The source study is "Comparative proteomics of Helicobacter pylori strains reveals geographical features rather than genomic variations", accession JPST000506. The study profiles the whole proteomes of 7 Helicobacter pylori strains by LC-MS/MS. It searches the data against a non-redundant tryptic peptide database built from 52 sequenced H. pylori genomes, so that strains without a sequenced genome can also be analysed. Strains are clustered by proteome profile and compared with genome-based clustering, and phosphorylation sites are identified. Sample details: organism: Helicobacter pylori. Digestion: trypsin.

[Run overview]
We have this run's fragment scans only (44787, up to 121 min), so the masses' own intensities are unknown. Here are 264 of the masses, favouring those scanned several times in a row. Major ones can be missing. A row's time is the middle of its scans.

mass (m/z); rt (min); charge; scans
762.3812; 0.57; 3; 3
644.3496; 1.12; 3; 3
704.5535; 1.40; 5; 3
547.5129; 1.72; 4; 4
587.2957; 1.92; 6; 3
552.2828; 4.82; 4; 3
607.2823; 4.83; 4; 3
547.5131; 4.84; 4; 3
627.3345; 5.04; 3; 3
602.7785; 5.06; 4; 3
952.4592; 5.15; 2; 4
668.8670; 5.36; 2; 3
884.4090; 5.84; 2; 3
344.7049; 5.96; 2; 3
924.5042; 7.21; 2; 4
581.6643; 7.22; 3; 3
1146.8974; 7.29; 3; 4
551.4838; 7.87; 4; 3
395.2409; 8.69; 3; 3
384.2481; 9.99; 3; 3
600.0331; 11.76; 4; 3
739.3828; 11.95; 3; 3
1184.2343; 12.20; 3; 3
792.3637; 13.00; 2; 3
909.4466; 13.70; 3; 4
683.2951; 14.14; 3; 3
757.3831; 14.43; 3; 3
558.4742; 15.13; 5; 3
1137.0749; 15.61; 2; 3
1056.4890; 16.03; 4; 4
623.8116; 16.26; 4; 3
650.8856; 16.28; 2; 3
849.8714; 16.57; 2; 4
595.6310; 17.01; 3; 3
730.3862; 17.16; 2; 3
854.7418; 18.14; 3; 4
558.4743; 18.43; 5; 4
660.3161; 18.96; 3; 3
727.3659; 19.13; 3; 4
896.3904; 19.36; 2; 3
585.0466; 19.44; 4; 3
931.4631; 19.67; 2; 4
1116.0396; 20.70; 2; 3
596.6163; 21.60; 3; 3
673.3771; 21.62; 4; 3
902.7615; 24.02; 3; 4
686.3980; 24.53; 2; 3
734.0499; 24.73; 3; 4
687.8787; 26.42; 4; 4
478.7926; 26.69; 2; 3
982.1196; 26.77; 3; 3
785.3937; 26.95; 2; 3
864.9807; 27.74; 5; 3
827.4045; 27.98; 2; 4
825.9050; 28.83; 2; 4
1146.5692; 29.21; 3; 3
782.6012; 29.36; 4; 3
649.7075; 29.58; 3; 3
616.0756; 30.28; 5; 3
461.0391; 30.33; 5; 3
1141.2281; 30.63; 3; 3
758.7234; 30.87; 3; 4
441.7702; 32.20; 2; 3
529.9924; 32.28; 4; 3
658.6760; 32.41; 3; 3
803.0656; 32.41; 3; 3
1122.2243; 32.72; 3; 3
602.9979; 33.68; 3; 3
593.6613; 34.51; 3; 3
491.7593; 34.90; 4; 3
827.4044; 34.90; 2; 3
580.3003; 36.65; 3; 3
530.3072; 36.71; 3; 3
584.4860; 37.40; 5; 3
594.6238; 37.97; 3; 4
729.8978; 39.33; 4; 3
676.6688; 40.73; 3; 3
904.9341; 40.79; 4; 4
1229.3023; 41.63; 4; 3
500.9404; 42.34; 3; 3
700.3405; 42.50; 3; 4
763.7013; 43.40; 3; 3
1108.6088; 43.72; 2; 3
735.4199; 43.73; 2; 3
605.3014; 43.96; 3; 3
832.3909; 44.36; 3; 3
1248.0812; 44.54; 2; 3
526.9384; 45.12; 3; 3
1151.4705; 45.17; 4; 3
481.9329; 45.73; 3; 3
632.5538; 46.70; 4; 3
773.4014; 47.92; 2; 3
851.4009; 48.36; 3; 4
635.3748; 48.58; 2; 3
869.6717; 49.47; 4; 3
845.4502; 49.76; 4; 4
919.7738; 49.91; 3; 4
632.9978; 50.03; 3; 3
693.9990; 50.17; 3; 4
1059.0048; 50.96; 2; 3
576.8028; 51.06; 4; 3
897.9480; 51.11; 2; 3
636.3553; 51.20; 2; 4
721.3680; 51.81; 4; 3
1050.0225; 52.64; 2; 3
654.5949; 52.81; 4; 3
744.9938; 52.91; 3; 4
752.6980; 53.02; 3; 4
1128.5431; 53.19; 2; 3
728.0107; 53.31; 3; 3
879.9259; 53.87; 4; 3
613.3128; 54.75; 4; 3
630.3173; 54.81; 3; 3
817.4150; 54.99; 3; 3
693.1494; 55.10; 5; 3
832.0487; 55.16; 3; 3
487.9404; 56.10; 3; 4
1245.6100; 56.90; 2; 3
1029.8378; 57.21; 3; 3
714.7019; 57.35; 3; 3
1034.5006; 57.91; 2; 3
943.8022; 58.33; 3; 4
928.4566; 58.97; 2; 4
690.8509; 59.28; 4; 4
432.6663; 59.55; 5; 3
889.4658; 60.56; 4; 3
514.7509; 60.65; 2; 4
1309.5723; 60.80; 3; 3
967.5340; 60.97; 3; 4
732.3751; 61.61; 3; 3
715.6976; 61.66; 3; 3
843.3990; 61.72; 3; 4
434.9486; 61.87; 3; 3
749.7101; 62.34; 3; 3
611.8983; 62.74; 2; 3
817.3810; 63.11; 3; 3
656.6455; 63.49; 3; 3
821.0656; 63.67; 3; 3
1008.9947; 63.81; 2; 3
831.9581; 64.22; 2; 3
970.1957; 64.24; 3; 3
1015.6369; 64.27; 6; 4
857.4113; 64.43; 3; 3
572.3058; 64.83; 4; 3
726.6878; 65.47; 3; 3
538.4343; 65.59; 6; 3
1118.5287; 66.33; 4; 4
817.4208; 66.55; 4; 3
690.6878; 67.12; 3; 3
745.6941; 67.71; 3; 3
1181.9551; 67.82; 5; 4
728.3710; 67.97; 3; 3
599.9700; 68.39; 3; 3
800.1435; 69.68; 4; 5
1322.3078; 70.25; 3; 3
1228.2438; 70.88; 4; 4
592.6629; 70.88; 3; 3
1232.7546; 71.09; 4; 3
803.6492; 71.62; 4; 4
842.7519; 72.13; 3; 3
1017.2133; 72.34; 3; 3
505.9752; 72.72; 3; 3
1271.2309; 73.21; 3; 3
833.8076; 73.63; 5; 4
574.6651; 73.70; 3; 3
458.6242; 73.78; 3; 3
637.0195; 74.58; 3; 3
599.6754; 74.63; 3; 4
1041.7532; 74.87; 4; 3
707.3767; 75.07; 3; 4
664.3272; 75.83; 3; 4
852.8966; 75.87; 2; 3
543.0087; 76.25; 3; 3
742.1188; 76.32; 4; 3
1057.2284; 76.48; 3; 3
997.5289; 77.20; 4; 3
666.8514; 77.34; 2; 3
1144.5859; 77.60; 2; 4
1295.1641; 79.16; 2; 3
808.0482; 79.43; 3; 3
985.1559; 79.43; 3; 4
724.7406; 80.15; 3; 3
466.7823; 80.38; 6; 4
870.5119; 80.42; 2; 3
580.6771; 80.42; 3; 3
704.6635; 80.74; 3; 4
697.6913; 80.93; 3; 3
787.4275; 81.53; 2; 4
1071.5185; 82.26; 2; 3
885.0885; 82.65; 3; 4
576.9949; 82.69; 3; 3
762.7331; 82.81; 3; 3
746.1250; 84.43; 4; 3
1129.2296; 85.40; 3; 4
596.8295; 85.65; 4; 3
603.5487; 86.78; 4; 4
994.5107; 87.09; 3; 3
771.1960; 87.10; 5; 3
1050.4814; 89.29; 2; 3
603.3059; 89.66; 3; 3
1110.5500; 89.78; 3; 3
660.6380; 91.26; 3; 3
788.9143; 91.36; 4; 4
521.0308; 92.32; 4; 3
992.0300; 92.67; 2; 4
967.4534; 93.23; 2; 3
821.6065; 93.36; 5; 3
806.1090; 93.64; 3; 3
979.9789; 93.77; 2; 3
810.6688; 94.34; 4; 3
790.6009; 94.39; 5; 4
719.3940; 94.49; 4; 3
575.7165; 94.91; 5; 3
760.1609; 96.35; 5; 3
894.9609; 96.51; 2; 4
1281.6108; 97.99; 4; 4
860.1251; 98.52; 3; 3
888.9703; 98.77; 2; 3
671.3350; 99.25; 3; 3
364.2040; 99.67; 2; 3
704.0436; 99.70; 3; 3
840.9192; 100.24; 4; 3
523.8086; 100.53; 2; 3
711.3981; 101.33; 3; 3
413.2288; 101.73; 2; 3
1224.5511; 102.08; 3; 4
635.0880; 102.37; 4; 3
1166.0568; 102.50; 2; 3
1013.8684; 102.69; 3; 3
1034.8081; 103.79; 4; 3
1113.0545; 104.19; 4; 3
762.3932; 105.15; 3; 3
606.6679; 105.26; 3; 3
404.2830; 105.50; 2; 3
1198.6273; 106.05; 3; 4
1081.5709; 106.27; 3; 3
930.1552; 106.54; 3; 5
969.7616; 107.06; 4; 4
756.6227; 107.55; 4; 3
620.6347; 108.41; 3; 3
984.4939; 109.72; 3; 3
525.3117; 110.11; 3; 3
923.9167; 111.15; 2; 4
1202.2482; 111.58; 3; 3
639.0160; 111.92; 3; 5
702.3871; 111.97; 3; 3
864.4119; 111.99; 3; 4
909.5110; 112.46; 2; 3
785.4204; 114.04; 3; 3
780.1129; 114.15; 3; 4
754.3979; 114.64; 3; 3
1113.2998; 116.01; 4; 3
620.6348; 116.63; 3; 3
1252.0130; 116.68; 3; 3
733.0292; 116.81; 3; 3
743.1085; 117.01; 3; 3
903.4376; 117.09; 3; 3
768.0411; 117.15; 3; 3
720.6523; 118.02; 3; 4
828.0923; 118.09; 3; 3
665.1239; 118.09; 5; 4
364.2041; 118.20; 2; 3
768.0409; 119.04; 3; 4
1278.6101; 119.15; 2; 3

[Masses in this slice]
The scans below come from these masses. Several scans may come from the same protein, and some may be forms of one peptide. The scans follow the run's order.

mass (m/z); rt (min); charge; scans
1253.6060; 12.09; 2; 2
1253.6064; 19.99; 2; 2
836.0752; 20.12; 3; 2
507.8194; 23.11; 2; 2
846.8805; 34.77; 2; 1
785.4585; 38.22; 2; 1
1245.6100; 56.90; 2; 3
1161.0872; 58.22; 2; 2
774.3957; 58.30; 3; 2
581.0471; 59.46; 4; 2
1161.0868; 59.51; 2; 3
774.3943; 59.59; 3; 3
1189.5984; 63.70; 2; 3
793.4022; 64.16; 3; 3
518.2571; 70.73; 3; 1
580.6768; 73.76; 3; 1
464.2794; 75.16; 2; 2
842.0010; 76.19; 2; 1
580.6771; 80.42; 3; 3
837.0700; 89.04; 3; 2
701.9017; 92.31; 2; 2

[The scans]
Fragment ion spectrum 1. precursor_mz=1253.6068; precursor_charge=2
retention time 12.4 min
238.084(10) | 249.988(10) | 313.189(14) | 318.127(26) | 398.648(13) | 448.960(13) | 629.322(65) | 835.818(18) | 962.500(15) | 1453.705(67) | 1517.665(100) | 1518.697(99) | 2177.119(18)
Annotated peaks: 629.322 = y6 | 1517.665 = y14 | 318.127 = b3 +TTD | 1453.705 = y14-CH4SO
Call: TTDVTGSITLPEGVEM[Oxidation]VMPGDNVK (confidence 30%) or TTDVTGSITLPEGVEMVM[Oxidation]PGDNVK (confidence 30%)

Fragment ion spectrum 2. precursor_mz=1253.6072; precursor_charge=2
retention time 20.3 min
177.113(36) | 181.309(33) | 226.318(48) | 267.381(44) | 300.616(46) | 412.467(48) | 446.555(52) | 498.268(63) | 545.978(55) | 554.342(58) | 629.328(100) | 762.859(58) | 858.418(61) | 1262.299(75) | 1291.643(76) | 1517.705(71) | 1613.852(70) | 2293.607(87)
Annotated peaks: 629.328 = y6 | 1291.643 = y12 | 1517.705 = y14 +PE | 858.418 = b9-H2O
Call: TTDVTGSITLPEGVEM[Oxidation]VMPGDNVK (confidence 35%) or TTDVTGSITLPEGVEMVM[Oxidation]PGDNVK (confidence 25%)

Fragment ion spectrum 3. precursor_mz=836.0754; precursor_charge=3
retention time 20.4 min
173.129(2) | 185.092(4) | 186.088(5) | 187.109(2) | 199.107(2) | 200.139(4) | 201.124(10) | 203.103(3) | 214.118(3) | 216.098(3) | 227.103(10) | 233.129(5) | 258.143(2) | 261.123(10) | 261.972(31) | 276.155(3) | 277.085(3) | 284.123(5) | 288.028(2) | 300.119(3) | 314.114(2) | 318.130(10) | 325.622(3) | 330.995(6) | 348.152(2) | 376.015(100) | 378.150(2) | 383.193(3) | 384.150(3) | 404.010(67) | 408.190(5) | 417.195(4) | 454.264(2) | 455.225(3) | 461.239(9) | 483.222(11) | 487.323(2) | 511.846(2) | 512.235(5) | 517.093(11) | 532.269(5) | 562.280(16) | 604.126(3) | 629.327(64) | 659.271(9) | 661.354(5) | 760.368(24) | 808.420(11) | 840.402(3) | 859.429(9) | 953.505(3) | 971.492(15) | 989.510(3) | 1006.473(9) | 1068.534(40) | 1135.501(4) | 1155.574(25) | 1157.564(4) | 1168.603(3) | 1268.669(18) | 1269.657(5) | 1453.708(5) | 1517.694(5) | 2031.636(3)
Annotated peaks: 532.269 = y5 | 629.327 = y6 +P | 760.368 = y7 +M | 859.429 = y8 +V | 1006.473 = y9 +M[Oxidation] | 1135.501 = y10 +E | 1517.694 = y14 | 203.103 = b2 +TT | 318.130 = b3 +D | 417.195 = b4 +V | 989.510 = b10 | 1453.708 = y14-CH4SO | 185.092 = b2-H2O | 300.119 = b3-H2O | 971.492 = b10-H2O | 1068.534 = b11-H2O | 258.143 = internal VTG | 284.123 = internal PEG | 378.150 = internal M[Oxidation]VM | 383.193 = internal PEGV | 384.150 = internal PGDN | 483.222 = internal PGDNV | 512.235 = internal PEGVE | 659.271 = internal PEGVEM[Oxidation]
Call: TTDVTGSITLPEGVEM[Oxidation]VMPGDNVK (confidence 90%)

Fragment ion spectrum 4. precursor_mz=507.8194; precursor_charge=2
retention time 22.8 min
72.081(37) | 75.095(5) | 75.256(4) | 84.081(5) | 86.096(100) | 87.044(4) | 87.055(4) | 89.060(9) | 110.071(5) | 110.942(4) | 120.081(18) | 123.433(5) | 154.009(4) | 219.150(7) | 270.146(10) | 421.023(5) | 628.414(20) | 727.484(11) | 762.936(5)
Annotated peaks: 628.414 = y5 | 727.484 = y6 +V | 270.146 = b3-H2O | 72.081 = immonium V | 86.096 = immonium L/I | 87.055 = immonium N
Call: SSLVNLILR (confidence 90%)

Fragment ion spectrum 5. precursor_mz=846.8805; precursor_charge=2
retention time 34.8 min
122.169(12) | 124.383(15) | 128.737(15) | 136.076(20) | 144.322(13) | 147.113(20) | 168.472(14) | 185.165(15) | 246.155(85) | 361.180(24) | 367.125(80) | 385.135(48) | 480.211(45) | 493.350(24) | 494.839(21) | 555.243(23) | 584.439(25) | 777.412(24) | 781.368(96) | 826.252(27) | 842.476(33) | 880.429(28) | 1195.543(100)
Annotated peaks: 246.155 = y2 +AR | 361.180 = y3 +D | 781.368 = y6 +C[Carbamidomethyl]FI | 880.429 = y7 +V | 1195.543 = y10 +GEE | 385.135 = b4 | 555.243 = b6 +LG | 367.125 = b4-H2O | 480.211 = b5-H2O
Call: [Gln->pyro-Glu]-QDGTLGEEVC[Carbamidomethyl]FIDAR (confidence 99%)

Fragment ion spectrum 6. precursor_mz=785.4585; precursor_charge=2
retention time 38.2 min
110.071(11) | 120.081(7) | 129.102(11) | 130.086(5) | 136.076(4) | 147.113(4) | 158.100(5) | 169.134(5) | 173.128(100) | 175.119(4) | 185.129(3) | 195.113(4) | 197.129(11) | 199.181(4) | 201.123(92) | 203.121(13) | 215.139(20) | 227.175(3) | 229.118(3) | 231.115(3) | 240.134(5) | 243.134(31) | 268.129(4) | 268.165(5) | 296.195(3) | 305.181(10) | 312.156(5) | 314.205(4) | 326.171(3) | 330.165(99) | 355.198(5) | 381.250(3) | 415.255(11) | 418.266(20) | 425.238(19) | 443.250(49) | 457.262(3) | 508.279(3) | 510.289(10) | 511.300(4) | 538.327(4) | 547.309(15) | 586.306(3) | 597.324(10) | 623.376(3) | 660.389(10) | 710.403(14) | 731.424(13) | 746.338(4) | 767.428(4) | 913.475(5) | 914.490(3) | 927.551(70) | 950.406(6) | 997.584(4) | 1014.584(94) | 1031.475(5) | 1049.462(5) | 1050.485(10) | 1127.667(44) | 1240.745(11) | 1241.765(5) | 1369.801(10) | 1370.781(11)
Annotated peaks: 147.113 = y1 +K | 305.181 = y3 +GT | 418.266 = y4 +L | 547.309 = y5 +E | 660.389 = y6 +L | 731.424 = y7 +A | 927.551 = y9 +PV | 1014.584 = y10 +S | 1127.667 = y11 +I | 1240.745 = y12 +L | 1369.801 = y13 +E | 201.123 = b2 +TV | 330.165 = b3 +E | 443.250 = b4 +L | 129.102 = y1-H2O | 130.086 = y1-NH3 | 312.156 = b3-H2O | 425.238 = b4-H2O | 538.327 = b5-H2O | 173.128 = a2 | 415.255 = a4 | 169.134 = internal PV-CO | 185.129 = internal AL | 197.129 = internal PV | 199.181 = internal LI-CO | 215.139 = internal EL-CO | 227.175 = internal LI | 229.118 = internal VE | 243.134 = internal EL | 268.165 = internal PVA | 296.195 = internal LIS-H2O | 314.205 = internal LIS | 355.198 = internal SPVA | 381.250 = internal PVAL | 510.289 = internal PVALE | 623.376 = internal PVALEL | 511.300 = internal PVALE iso1 | 1241.765 = y12 iso1
Call: TVELISPVALELGTK (confidence 99%)

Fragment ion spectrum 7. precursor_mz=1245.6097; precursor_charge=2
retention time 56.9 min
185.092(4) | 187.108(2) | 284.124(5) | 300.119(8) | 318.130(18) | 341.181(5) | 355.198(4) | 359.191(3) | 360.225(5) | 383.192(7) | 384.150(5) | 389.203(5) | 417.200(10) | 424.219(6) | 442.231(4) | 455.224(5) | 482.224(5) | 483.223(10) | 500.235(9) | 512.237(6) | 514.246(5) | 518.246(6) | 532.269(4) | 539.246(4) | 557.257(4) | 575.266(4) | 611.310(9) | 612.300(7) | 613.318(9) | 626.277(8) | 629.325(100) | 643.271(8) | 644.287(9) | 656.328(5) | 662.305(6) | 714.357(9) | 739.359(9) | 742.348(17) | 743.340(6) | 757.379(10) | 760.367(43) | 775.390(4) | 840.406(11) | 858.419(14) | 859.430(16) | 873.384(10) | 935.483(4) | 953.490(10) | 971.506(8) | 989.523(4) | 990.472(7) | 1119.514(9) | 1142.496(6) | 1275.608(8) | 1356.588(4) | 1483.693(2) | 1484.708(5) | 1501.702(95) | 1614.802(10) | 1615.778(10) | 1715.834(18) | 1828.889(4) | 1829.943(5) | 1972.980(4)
Against scan 3, the neutral mass is about 16.00 Da lighter. Recurring here: scan 3's b3, b4, b10, y5, y6, y7 and y8. Moved by the same mass: that scan's y9 to 990.472, y10 to 1119.514, y14 to 1501.702.
Annotated peaks: 360.225 = y3 +NVK | 532.269 = y5 +GD | 629.325 = y6 +P | 760.367 = y7 +M | 859.430 = y8 +V | 990.472 = y9 +M | 1119.514 = y10 +E | 1275.608 = y12 +GV | 1501.702 = y14 +PE | 1614.802 = y15 +L | 1715.834 = y16 +T | 858.419 = y16^2+ | 1828.889 = y17 +I | 1972.980 = y19 +GS | 318.130 = b3 +TTD | 417.200 = b4 +V | 518.246 = b5 +T | 575.266 = b6 +G | 662.305 = b7 +S | 775.390 = b8 +I | 989.523 = b10 +TL | 611.310 = y6-H2O | 612.300 = y6-NH3 | 742.348 = y7-H2O | 743.340 = y7-NH3 | 1483.693 = y14-H2O | 185.092 = b2-H2O | 300.119 = b3-H2O | 500.235 = b5-H2O | 557.257 = b6-H2O | 644.287 = b7-H2O | 757.379 = b8-H2O | 971.506 = b10-H2O | 389.203 = a4 | 284.124 = internal PEG | 359.191 = internal TGSI | 383.192 = internal PEGV | 384.150 = internal PGDN | 483.223 = internal PGDNV | 512.237 = internal PEGVE | 643.271 = internal PEGVEM
Call: TTDVTGSITLPEGVEMVMPGDNVK (confidence 99%)

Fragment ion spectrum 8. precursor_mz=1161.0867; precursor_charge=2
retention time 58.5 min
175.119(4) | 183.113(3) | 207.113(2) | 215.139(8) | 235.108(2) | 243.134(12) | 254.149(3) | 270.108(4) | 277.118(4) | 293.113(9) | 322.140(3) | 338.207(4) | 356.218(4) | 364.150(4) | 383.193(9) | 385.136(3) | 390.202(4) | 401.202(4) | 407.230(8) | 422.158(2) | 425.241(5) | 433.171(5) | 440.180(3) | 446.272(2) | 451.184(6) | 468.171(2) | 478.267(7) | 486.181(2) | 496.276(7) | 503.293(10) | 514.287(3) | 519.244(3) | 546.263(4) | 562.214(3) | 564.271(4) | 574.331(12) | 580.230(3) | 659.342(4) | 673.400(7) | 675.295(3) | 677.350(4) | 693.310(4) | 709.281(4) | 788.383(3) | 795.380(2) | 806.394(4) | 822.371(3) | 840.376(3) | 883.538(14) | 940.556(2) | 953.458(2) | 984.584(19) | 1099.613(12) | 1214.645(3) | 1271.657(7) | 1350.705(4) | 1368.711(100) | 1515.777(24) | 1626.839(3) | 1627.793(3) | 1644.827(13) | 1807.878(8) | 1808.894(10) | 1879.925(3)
Annotated peaks: 175.119 = y1 +R | 446.272 = y4 +SAL | 503.293 = y5 +G | 574.331 = y6 +A | 673.400 = y7 +V | 883.538 = y9 +PI | 984.584 = y10 +T | 1099.613 = y11 +D | 1214.645 = y12 +D | 1271.657 = y13 +G | 1368.711 = y14 +P | 1515.777 = y15 +F | 1644.827 = y16 +E | 1807.878 = y17 +Y | 243.134 = b2 +EL | 356.218 = b3 +L | 514.287 = b5 +SA | 677.350 = b6 +Y | 806.394 = b7 +E | 953.458 = b8 +F | 1350.705 = y14-H2O | 1627.793 = y16-NH3 | 338.207 = b3-H2O | 425.241 = b4-H2O | 496.276 = b5-H2O | 659.342 = b6-H2O | 788.383 = b7-H2O | 215.139 = a2 | 207.113 = internal AY-CO | 235.108 = internal AY | 270.108 = internal PGD | 277.118 = internal EF | 293.113 = internal YE | 322.140 = internal SAY | 364.150 = internal AYE | 385.136 = internal PGDD | 440.180 = internal YEF | 451.184 = internal SAYE | 486.181 = internal PGDDT | 1808.894 = y17 iso1
Call: ELLSAYEFPGDDTPIVAGSALR (confidence 99%)

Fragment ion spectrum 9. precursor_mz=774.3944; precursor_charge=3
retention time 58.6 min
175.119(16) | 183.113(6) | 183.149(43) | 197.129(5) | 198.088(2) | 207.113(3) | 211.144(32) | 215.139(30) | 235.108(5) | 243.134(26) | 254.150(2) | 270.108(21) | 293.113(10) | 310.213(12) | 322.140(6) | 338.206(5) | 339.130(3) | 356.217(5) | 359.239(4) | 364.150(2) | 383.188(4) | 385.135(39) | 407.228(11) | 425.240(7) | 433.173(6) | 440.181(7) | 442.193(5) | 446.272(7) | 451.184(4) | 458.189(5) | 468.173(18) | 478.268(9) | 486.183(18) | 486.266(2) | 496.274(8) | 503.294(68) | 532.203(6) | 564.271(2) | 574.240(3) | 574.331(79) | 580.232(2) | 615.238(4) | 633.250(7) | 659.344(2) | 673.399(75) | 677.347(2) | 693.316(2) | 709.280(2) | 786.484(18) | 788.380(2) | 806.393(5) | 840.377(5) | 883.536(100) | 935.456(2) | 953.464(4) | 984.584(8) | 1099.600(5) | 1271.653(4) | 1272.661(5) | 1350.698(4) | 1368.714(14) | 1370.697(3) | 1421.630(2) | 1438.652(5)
The same neutral mass as scan 8, in a different charge state and at about the same time. The peaks in common include scan 8's y4, y5, y6, y7, y9, y10, y13 and y14.
Annotated peaks: 175.119 = y1 +R | 359.239 = y3 +AL | 446.272 = y4 +S | 503.294 = y5 +G | 574.331 = y6 +A | 673.399 = y7 +V | 786.484 = y8 +I | 883.536 = y9 +P | 984.584 = y10 +T | 1271.653 = y13 +GDD | 1368.714 = y14 +P | 243.134 = b2 +EL | 356.217 = b3 +L | 677.347 = b6 +SAY | 806.393 = b7 +E | 953.464 = b8 +F | 486.266 = y5-NH3 | 1350.698 = y14-H2O | 338.206 = b3-H2O | 425.240 = b4-H2O | 496.274 = b5-H2O | 659.344 = b6-H2O | 788.380 = b7-H2O | 935.456 = b8-H2O | 215.139 = a2 | 183.149 = internal PI-CO | 207.113 = internal AY-CO | 211.144 = internal PI | 235.108 = internal AY | 270.108 = internal PGD | 293.113 = internal YE | 310.213 = internal PIV | 322.140 = internal SAY | 364.150 = internal AYE | 385.135 = internal PGDD | 440.181 = internal YEF | 451.184 = internal SAYE | 486.183 = internal PGDDT | 1272.661 = y13 iso1
Call: ELLSAYEFPGDDTPIVAGSALR (confidence 99%)

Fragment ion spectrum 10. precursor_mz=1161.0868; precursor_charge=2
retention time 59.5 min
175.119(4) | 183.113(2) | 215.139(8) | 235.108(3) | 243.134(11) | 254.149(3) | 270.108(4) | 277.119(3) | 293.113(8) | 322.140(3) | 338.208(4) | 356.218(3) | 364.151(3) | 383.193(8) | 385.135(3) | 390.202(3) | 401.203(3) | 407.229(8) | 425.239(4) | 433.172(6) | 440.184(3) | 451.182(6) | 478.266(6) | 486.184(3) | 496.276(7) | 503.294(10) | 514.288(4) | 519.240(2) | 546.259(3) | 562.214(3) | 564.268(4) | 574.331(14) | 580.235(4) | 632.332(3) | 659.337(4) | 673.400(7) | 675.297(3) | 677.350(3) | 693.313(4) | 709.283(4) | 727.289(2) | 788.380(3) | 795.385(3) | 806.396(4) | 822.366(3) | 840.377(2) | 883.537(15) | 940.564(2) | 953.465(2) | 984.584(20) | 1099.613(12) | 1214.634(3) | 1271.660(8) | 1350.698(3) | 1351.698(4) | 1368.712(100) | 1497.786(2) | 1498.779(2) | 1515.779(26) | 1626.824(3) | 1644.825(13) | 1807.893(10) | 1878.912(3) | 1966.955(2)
The same precursor as scan 8. Shared peaks include scan 8's y10, y11, y12, y13, y14, y15, y16 and y17.
Annotated peaks: 175.119 = y1 +R | 503.294 = y5 | 574.331 = y6 +A | 673.400 = y7 +V | 883.537 = y9 +PI | 984.584 = y10 +T | 1099.613 = y11 +D | 1214.634 = y12 +D | 1271.660 = y13 +G | 1368.712 = y14 +P | 1515.779 = y15 +F | 1644.825 = y16 +E | 1807.893 = y17 +Y | 1878.912 = y18 +A | 243.134 = b2 +EL | 356.218 = b3 +L | 514.288 = b5 +SA | 677.350 = b6 +Y | 806.396 = b7 +E | 953.465 = b8 +F | 1350.698 = y14-H2O | 1351.698 = y14-NH3 | 1626.824 = y16-H2O | 338.208 = b3-H2O | 425.239 = b4-H2O | 496.276 = b5-H2O | 659.337 = b6-H2O | 788.380 = b7-H2O | 215.139 = a2 | 235.108 = internal AY | 270.108 = internal PGD | 277.119 = internal EF | 293.113 = internal YE | 322.140 = internal SAY | 364.151 = internal AYE | 385.135 = internal PGDD | 440.184 = internal YEF | 451.182 = internal SAYE | 486.184 = internal PGDDT
Call: ELLSAYEFPGDDTPIVAGSALR (confidence 99%)

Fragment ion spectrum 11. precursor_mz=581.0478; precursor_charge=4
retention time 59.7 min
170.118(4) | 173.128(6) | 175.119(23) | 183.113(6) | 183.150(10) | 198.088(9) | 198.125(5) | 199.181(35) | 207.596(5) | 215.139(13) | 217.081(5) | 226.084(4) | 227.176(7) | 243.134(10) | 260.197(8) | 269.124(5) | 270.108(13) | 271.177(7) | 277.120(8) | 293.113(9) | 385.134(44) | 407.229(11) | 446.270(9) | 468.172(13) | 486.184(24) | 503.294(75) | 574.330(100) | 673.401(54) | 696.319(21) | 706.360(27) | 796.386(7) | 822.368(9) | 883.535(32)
The same neutral mass as scan 9, in a different charge state. The peaks in common include scan 9's b2, y1, y4, y5, y6, y7 and y9.
Annotated peaks: 175.119 = y1 +R | 446.270 = y4 +SAL | 503.294 = y5 +G | 574.330 = y6 +A | 673.401 = y7 +V | 883.535 = y9 +PI | 243.134 = b2 +EL | 271.177 = y2-NH3 | 215.139 = a2 | 199.181 = internal LL-CO | 217.081 = internal DT | 227.176 = internal LL | 270.108 = internal PGD | 277.120 = internal EF | 293.113 = internal YE | 385.134 = internal PGDD | 486.184 = internal PGDDT
Call: ELLSAYEFPGDDTPIVAGSALR (confidence 90%)

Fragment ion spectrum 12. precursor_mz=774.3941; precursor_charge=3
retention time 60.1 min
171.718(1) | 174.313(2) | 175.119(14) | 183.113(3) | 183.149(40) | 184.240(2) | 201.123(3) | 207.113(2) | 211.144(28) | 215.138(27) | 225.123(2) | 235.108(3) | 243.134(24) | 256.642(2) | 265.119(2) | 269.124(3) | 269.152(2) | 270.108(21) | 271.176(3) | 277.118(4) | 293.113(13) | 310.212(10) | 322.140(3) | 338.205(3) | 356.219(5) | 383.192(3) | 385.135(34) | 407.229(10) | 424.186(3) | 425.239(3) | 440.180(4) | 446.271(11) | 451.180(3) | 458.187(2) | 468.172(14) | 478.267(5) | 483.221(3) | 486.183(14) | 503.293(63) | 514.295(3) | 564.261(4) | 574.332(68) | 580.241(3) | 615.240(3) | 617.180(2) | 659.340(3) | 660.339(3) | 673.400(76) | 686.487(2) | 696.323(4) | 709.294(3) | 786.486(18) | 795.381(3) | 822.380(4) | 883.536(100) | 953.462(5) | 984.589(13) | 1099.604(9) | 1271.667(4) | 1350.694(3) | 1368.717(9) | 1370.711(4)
Same precursor as scan 9, but 2 min later. Shared peaks include that scan's y5, y6, y7, y8, y9, y10, y13 and y14.
Annotated peaks: 175.119 = y1 +R | 446.271 = y4 +SAL | 503.293 = y5 +G | 574.332 = y6 +A | 673.400 = y7 +V | 786.486 = y8 +I | 883.536 = y9 +P | 984.589 = y10 +T | 1099.604 = y11 +D | 1271.667 = y13 +GD | 1368.717 = y14 +P | 243.134 = b2 +EL | 356.219 = b3 +L | 514.295 = b5 +SA | 953.462 = b8 +YEF | 271.176 = y2-NH3 | 1350.694 = y14-H2O | 225.123 = b2-H2O | 338.205 = b3-H2O | 425.239 = b4-H2O | 659.340 = b6-H2O | 215.138 = a2 | 183.113 = internal LS-H2O | 183.149 = internal PI-CO | 201.123 = internal LS | 207.113 = internal AY-CO | 211.144 = internal PI | 235.108 = internal AY | 265.119 = internal YE-CO | 270.108 = internal PGD | 277.118 = internal EF | 293.113 = internal YE | 310.212 = internal PIV | 322.140 = internal SAY | 385.135 = internal PGDD | 440.180 = internal YEF | 451.180 = internal SAYE | 486.183 = internal PGDDT
Call: ELLSAYEFPGDDTPIVAGSALR (confidence 99%)

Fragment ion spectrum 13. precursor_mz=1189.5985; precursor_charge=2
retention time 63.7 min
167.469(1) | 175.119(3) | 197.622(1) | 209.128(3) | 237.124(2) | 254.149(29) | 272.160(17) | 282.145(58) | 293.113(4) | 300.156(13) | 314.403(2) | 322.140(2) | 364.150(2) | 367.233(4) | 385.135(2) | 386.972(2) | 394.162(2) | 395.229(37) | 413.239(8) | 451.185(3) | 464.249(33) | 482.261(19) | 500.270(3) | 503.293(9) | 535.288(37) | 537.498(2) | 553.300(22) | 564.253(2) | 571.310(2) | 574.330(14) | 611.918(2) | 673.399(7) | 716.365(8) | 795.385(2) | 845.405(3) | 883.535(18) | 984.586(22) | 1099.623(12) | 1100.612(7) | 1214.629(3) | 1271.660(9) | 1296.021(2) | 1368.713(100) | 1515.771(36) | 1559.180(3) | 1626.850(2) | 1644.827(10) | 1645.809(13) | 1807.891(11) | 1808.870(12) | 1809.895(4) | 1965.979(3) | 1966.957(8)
Annotated peaks: 175.119 = y1 +R | 503.293 = y5 | 574.330 = y6 +A | 673.399 = y7 +V | 883.535 = y9 +PI | 984.586 = y10 +T | 1099.623 = y11 +D | 1214.629 = y12 +D | 1271.660 = y13 +G | 1368.713 = y14 +P | 1515.771 = y15 +F | 1644.827 = y16 +E | 1807.891 = y17 +Y | 1965.979 = y19 +SA | 300.156 = b2 +E[Carbamidomethyl]L | 413.239 = b3 +L | 500.270 = b4 +S | 571.310 = b5 +A | 282.145 = b2-H2O | 395.229 = b3-H2O | 482.261 = b4-H2O | 553.300 = b5-H2O | 716.365 = b6-H2O | 845.405 = b7-H2O | 272.160 = a2 | 293.113 = internal YE | 322.140 = internal SAY | 364.150 = internal AYE | 385.135 = internal PGDD | 451.185 = internal SAYE | 1100.612 = y11 iso1 | 1645.809 = y16 iso1 | 1808.870 = y17 iso1 | 1809.895 = y17 iso2
Call: E[Carbamidomethyl]LLSAYEFPGDDTPIVAGSALR (confidence 40%) or [Carbamidomethyl]-ELLSAYEFPGDDTPIVAGSALR (confidence 20%)

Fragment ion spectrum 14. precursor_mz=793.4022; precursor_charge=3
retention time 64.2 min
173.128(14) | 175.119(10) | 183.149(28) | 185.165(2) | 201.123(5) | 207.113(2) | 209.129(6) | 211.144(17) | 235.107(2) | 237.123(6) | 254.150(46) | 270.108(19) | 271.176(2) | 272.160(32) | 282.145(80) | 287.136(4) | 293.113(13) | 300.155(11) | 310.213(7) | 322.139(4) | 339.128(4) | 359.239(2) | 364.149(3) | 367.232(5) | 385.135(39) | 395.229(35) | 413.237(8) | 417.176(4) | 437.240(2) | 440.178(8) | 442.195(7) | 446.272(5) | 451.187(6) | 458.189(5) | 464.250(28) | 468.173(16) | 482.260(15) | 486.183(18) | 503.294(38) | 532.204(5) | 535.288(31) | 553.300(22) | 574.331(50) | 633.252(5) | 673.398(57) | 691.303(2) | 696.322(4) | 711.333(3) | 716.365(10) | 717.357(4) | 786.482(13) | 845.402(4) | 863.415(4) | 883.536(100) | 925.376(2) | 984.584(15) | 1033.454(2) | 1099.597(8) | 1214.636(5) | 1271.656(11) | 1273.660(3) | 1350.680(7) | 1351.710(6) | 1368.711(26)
Annotated peaks: 175.119 = y1 +R | 359.239 = y3 +AL | 446.272 = y4 +S | 503.294 = y5 +G | 574.331 = y6 +A | 673.398 = y7 +V | 786.482 = y8 +I | 883.536 = y9 +P | 984.584 = y10 +T | 1214.636 = y12 +DD | 1271.656 = y13 +G | 1368.711 = y14 +P | 300.155 = b2 +[Carbamidomethyl]-EL | 413.237 = b3 +L | 863.415 = b7 | 271.176 = y2-NH3 | 282.145 = b2-H2O | 395.229 = b3-H2O | 482.260 = b4-H2O | 553.300 = b5-H2O | 716.365 = b6-H2O | 845.402 = b7-H2O | 272.160 = a2 | 173.128 = internal LS-CO | 183.149 = internal PI-CO | 201.123 = internal LS | 207.113 = internal AY-CO | 211.144 = internal PI | 235.107 = internal AY | 270.108 = internal PGD | 287.136 = internal AGSA | 293.113 = internal YE | 310.213 = internal PIV | 322.139 = internal SAY | 364.149 = internal AYE | 385.135 = internal PGDD | 417.176 = internal FPGD | 440.178 = internal YEF | 451.187 = internal SAYE | 486.183 = internal PGDDT | 717.357 = b6-H2O iso1
Call: [Carbamidomethyl]-ELLSAYEFPGDDTPIVAGSALR (confidence 30%) or E[Carbamidomethyl]LLSAYEFPGDDTPIVAGSALR (confidence 30%)

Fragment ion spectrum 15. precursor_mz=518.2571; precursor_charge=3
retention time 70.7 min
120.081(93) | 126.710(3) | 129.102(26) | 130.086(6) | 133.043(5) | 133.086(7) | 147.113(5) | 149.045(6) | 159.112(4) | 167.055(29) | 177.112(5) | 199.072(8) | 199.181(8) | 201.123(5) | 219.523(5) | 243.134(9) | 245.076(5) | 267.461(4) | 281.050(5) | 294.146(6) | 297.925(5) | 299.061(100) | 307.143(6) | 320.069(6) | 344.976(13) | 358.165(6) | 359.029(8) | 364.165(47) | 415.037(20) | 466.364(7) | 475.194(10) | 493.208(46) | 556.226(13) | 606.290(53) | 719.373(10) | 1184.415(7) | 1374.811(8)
Annotated peaks: 147.113 = y1 +K | 307.143 = y2 +C[Carbamidomethyl] | 364.165 = y3 +G | 493.208 = y4 +E | 606.290 = y5 +I | 719.373 = y6 +I | 129.102 = y1-H2O | 130.086 = y1-NH3 | 475.194 = y4-H2O | 199.072 = b2-H2O | 556.226 = b5-H2O | 201.123 = internal SL | 243.134 = internal LE | 245.076 = internal ED | 358.165 = internal LED | 120.081 = immonium F | 133.043 = immonium C(cam)
Call: ESLEDLFIIEGC[Carbamidomethyl]K (confidence 70%) or ESLEDLFILEGC[Carbamidomethyl]K (confidence 30%)

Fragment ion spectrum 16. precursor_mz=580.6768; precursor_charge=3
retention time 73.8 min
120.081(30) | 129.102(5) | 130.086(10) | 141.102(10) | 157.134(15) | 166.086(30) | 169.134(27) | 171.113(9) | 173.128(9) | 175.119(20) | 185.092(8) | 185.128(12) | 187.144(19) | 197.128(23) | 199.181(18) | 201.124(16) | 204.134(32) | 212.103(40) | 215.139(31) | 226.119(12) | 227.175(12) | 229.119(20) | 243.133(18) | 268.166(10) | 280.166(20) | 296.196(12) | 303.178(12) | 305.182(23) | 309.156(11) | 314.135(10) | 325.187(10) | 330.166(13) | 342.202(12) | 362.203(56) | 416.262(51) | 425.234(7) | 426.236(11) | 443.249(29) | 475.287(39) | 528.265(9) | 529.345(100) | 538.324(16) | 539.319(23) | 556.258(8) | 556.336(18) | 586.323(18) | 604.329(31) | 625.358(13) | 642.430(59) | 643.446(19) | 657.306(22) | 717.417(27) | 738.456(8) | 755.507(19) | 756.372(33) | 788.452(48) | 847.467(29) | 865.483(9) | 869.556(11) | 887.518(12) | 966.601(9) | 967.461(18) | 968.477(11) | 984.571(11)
Annotated peaks: none
Call: no peptide assigned

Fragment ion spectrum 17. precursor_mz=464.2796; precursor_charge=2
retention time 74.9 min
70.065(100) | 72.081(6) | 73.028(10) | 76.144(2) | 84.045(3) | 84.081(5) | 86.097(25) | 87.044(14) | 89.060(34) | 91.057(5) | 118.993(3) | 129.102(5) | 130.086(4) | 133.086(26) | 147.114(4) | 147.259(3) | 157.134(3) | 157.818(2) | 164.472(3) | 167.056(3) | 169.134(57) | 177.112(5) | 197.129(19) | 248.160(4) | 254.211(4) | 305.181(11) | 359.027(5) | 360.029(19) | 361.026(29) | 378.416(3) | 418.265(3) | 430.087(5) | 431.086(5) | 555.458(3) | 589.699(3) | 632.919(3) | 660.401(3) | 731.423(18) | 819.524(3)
Against scan 6, the neutral mass is about 642.36 Da lighter. The peaks in common include scan 6's y1, y3, y4, y6 and y7.
Annotated peaks: 147.114 = y1 +K | 248.160 = y2 +T | 305.181 = y3 +G | 418.265 = y4 +L | 660.401 = y6 +LE | 731.423 = y7 +A | 197.129 = b2 +PV | 129.102 = y1-H2O | 130.086 = y1-NH3 | 169.134 = a2 | 70.065 = immonium P | 72.081 = immonium V | 84.045 = immonium E-H2O | 84.081 = immonium K-NH3 | 86.097 = immonium L/I
Call: PVALELGTK (confidence 99%)

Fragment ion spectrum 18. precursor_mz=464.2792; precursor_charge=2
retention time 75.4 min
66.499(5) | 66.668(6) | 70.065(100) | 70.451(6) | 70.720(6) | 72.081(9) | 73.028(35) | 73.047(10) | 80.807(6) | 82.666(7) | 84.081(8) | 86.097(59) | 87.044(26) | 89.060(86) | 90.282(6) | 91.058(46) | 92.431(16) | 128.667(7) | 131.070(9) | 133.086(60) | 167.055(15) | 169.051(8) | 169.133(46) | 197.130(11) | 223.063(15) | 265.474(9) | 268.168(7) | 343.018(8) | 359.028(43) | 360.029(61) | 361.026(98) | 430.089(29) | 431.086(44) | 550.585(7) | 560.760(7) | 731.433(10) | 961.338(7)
Annotated peaks: 731.433 = y7 | 197.130 = b2 +PV | 268.168 = b3 +A | 169.133 = a2 | 70.065 = immonium P | 72.081 = immonium V | 84.081 = immonium K-NH3 | 86.097 = immonium L/I
Call: PVALELGTK (confidence 35%)

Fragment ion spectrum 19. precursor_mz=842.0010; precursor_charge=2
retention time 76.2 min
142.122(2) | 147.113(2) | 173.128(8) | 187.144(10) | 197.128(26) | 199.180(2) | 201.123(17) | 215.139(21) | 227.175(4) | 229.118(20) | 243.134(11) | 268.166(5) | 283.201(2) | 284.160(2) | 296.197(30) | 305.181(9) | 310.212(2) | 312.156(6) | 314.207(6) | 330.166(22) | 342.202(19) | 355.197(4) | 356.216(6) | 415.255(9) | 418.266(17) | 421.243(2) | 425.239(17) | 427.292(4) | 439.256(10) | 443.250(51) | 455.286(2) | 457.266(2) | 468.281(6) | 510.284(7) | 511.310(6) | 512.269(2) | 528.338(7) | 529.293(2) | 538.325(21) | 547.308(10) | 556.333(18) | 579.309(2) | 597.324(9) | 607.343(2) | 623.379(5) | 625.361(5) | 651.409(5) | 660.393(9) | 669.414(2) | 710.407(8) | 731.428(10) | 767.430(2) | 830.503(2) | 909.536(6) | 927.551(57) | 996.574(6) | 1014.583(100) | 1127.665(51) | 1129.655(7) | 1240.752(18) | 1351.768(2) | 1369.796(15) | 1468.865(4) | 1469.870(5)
Relative to scan 6, the neutral mass is about 113.09 Da heavier. The peaks in common include scan 6's y5, y6, y7, y9, y10, y11, y12 and y13. Moved by the same mass: scan 6's b2 to 314.207 (b3 here), b3 to 443.250 (b4 here), b4 to 556.333 (b5 here).
Annotated peaks: 147.113 = y1 +K | 305.181 = y3 +GT | 418.266 = y4 +L | 547.308 = y5 +E | 660.393 = y6 +L | 731.428 = y7 +A | 830.503 = y8 +V | 927.551 = y9 +P | 1014.583 = y10 +S | 1127.665 = y11 +I | 1240.752 = y12 +L | 1369.796 = y13 +E | 1468.865 = y14 +V | 215.139 = b2 +IT | 314.207 = b3 +V | 443.250 = b4 +E | 556.333 = b5 +L | 669.414 = b6 +I | 529.293 = y5-H2O | 909.536 = y9-H2O | 996.574 = y10-H2O | 197.128 = b2-H2O | 296.197 = b3-H2O | 425.239 = b4-H2O | 538.325 = b5-H2O | 651.409 = b6-H2O | 187.144 = a2 | 415.255 = a4 | 528.338 = a5 | 173.128 = internal TV-CO | 199.180 = internal LI-CO | 201.123 = internal TV | 227.175 = internal LI | 229.118 = internal VE | 243.134 = internal EL | 268.166 = internal PVA | 284.160 = internal SPV | 312.156 = internal TVE-H2O | 330.166 = internal TVE | 342.202 = internal VEL | 355.197 = internal SPVA | 356.216 = internal ELI | 455.286 = internal VELI | 510.284 = internal PVALE | 623.379 = internal PVALEL | 1469.870 = y14 iso1
Call: ITVELISPVALELGTK (confidence 99%)

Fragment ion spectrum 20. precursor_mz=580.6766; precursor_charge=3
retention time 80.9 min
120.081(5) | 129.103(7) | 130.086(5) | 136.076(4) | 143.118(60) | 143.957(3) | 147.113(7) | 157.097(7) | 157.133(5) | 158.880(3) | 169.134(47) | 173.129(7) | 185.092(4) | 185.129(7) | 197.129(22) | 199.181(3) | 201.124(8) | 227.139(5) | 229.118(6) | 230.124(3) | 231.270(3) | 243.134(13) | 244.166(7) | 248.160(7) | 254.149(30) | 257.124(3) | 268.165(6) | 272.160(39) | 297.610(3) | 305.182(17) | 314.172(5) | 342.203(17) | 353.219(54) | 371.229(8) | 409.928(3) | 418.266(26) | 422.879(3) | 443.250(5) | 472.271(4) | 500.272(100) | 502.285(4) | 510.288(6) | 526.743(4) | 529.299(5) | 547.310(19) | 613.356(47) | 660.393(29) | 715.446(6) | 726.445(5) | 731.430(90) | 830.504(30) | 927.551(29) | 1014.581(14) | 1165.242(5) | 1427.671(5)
Relative to scan 19, this peptide measures about 57.02 Da heavier. The peaks in common include that scan's y3, y4, y5, y6, y7, y8, y9 and y10. Moved by the same mass: that scan's b2 to 272.160, b3 to 371.229, b4 to 500.272, b5 to 613.356, b6 to 726.445.
Annotated peaks: 147.113 = y1 +K | 248.160 = y2 +T | 305.182 = y3 +G | 418.266 = y4 +L | 547.310 = y5 +E | 660.393 = y6 +L | 731.430 = y7 +A | 830.504 = y8 +V | 927.551 = y9 +P | 1014.581 = y10 +S | 272.160 = b2 +[Carbamidomethyl]-IT | 371.229 = b3 +V | 500.272 = b4 +E | 613.356 = b5 +L | 726.445 = b6 +I | 129.103 = y1-H2O | 130.086 = y1-NH3 | 201.124 = y4-NH3^2+ | 529.299 = y5-H2O | 254.149 = b2-H2O | 353.219 = b3-H2O | 143.118 = a1 | 244.166 = a2 | 472.271 = a4 | 157.097 = internal SP-CO | 157.133 = internal AL-CO | 169.134 = internal PV-CO | 185.092 = internal SP | 185.129 = internal AL | 197.129 = internal PV | 229.118 = internal VE | 243.134 = internal EL | 268.165 = internal PVA | 314.172 = internal ALE | 342.203 = internal VEL | 443.250 = internal TVEL | 510.288 = internal PVALE
Call: [Carbamidomethyl]-ITVELISPVALELGTK (confidence 75%)

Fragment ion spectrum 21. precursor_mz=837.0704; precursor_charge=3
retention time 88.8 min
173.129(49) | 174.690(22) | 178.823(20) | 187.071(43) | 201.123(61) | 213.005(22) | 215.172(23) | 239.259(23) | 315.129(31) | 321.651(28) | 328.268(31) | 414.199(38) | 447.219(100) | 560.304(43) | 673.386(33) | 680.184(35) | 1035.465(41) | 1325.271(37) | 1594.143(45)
Annotated peaks: 1035.465 = y9 | 187.071 = b2 +DA | 315.129 = b3 +Q | 414.199 = b4 +V
Call: DAQVLIFDEATSALDNNTEESVK (confidence 60%)

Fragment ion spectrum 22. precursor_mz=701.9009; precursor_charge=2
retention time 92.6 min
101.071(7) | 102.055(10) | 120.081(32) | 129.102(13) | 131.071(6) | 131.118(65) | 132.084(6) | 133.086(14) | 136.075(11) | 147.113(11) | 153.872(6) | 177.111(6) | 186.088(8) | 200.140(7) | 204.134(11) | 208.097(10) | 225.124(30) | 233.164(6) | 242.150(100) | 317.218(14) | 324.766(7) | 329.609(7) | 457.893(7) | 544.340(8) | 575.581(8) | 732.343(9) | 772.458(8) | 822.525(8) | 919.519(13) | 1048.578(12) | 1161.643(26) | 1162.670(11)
Annotated peaks: 147.113 = y1 +K | 204.134 = y2 +G | 317.218 = y3 +L | 544.340 = y5 +NL | 772.458 = y7 +DL | 919.519 = y8 +F | 1048.578 = y9 +E | 1161.643 = y10 +I | 242.150 = b2 +LQ | 129.102 = y1-H2O | 225.124 = b2-NH3 | 101.071 = immonium Q | 102.055 = immonium E | 120.081 = immonium F
Call: LQIEFDLNLLGK (confidence 99%)

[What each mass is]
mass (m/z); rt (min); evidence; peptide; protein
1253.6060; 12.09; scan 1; TTDVTGSITLPEGVEM[Oxidation]VMPGDNVK (only a guess); tuf, if the peptide is right
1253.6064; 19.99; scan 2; TTDVTGSITLPEGVEM[Oxidation]VMPGDNVK (only a guess); tuf, if the peptide is right
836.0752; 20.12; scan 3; TTDVTGSITLPEGVEM[Oxidation]VMPGDNVK; tuf
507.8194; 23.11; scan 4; SSLVNLILR; ABC transporter ATP-binding protein (A0AAE7PEM3)
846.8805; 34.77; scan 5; [Gln->pyro-Glu]-QDGTLGEEVC[Carbamidomethyl]FIDAR; ssb
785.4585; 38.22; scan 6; TVELISPVALELGTK; tuf
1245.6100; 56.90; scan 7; TTDVTGSITLPEGVEMVMPGDNVK; tuf
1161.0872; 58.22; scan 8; ELLSAYEFPGDDTPIVAGSALR; tuf
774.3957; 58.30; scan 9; ELLSAYEFPGDDTPIVAGSALR; tuf
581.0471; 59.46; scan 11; ELLSAYEFPGDDTPIVAGSALR; tuf
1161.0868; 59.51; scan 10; ELLSAYEFPGDDTPIVAGSALR; tuf
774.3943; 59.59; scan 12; ELLSAYEFPGDDTPIVAGSALR; tuf
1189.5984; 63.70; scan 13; E[Carbamidomethyl]LLSAYEFPGDDTPIVAGSALR (only a guess); tuf, if the peptide is right
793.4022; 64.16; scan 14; [Carbamidomethyl]-ELLSAYEFPGDDTPIVAGSALR (only a guess); tuf, if the peptide is right
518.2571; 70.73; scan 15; ESLEDLFIIEGC[Carbamidomethyl]K (I or L uncertain); Ferrochelatase (A0AAD1DBQ7)
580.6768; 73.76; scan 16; unknown; -
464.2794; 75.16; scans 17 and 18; PVALELGTK; tuf
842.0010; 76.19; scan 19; ITVELISPVALELGTK; tuf
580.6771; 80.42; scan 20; [Carbamidomethyl]-ITVELISPVALELGTK (uncertain); tuf, if the peptide is right
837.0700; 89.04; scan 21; DAQVLIFDEATSALDNNTEESVK (uncertain); ABC transporter ATP-binding protein (A0AAE7PEM3), if the peptide is right
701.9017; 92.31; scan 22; LQIEFDLNLLGK; Ferrochelatase (A0AAD1DBQ7)

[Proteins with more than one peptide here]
- Scans 3, 6, 7, 8, 9, 10, 11, 12, 17 and 19: 5 peptides of Elongation factor Tu (tuf, P56003). These scans cover residues 156-177 and 340-379 of its 399 residues. Scans 1, 2, 13, 14, 18 and 20 may belong here too.
- Scans 15 and 22: 2 peptides of Ferrochelatase (HPATCC43504_01191, A0AAD1DBQ7). These scans cover residues 125-137 and 210-221 of its 339 residues.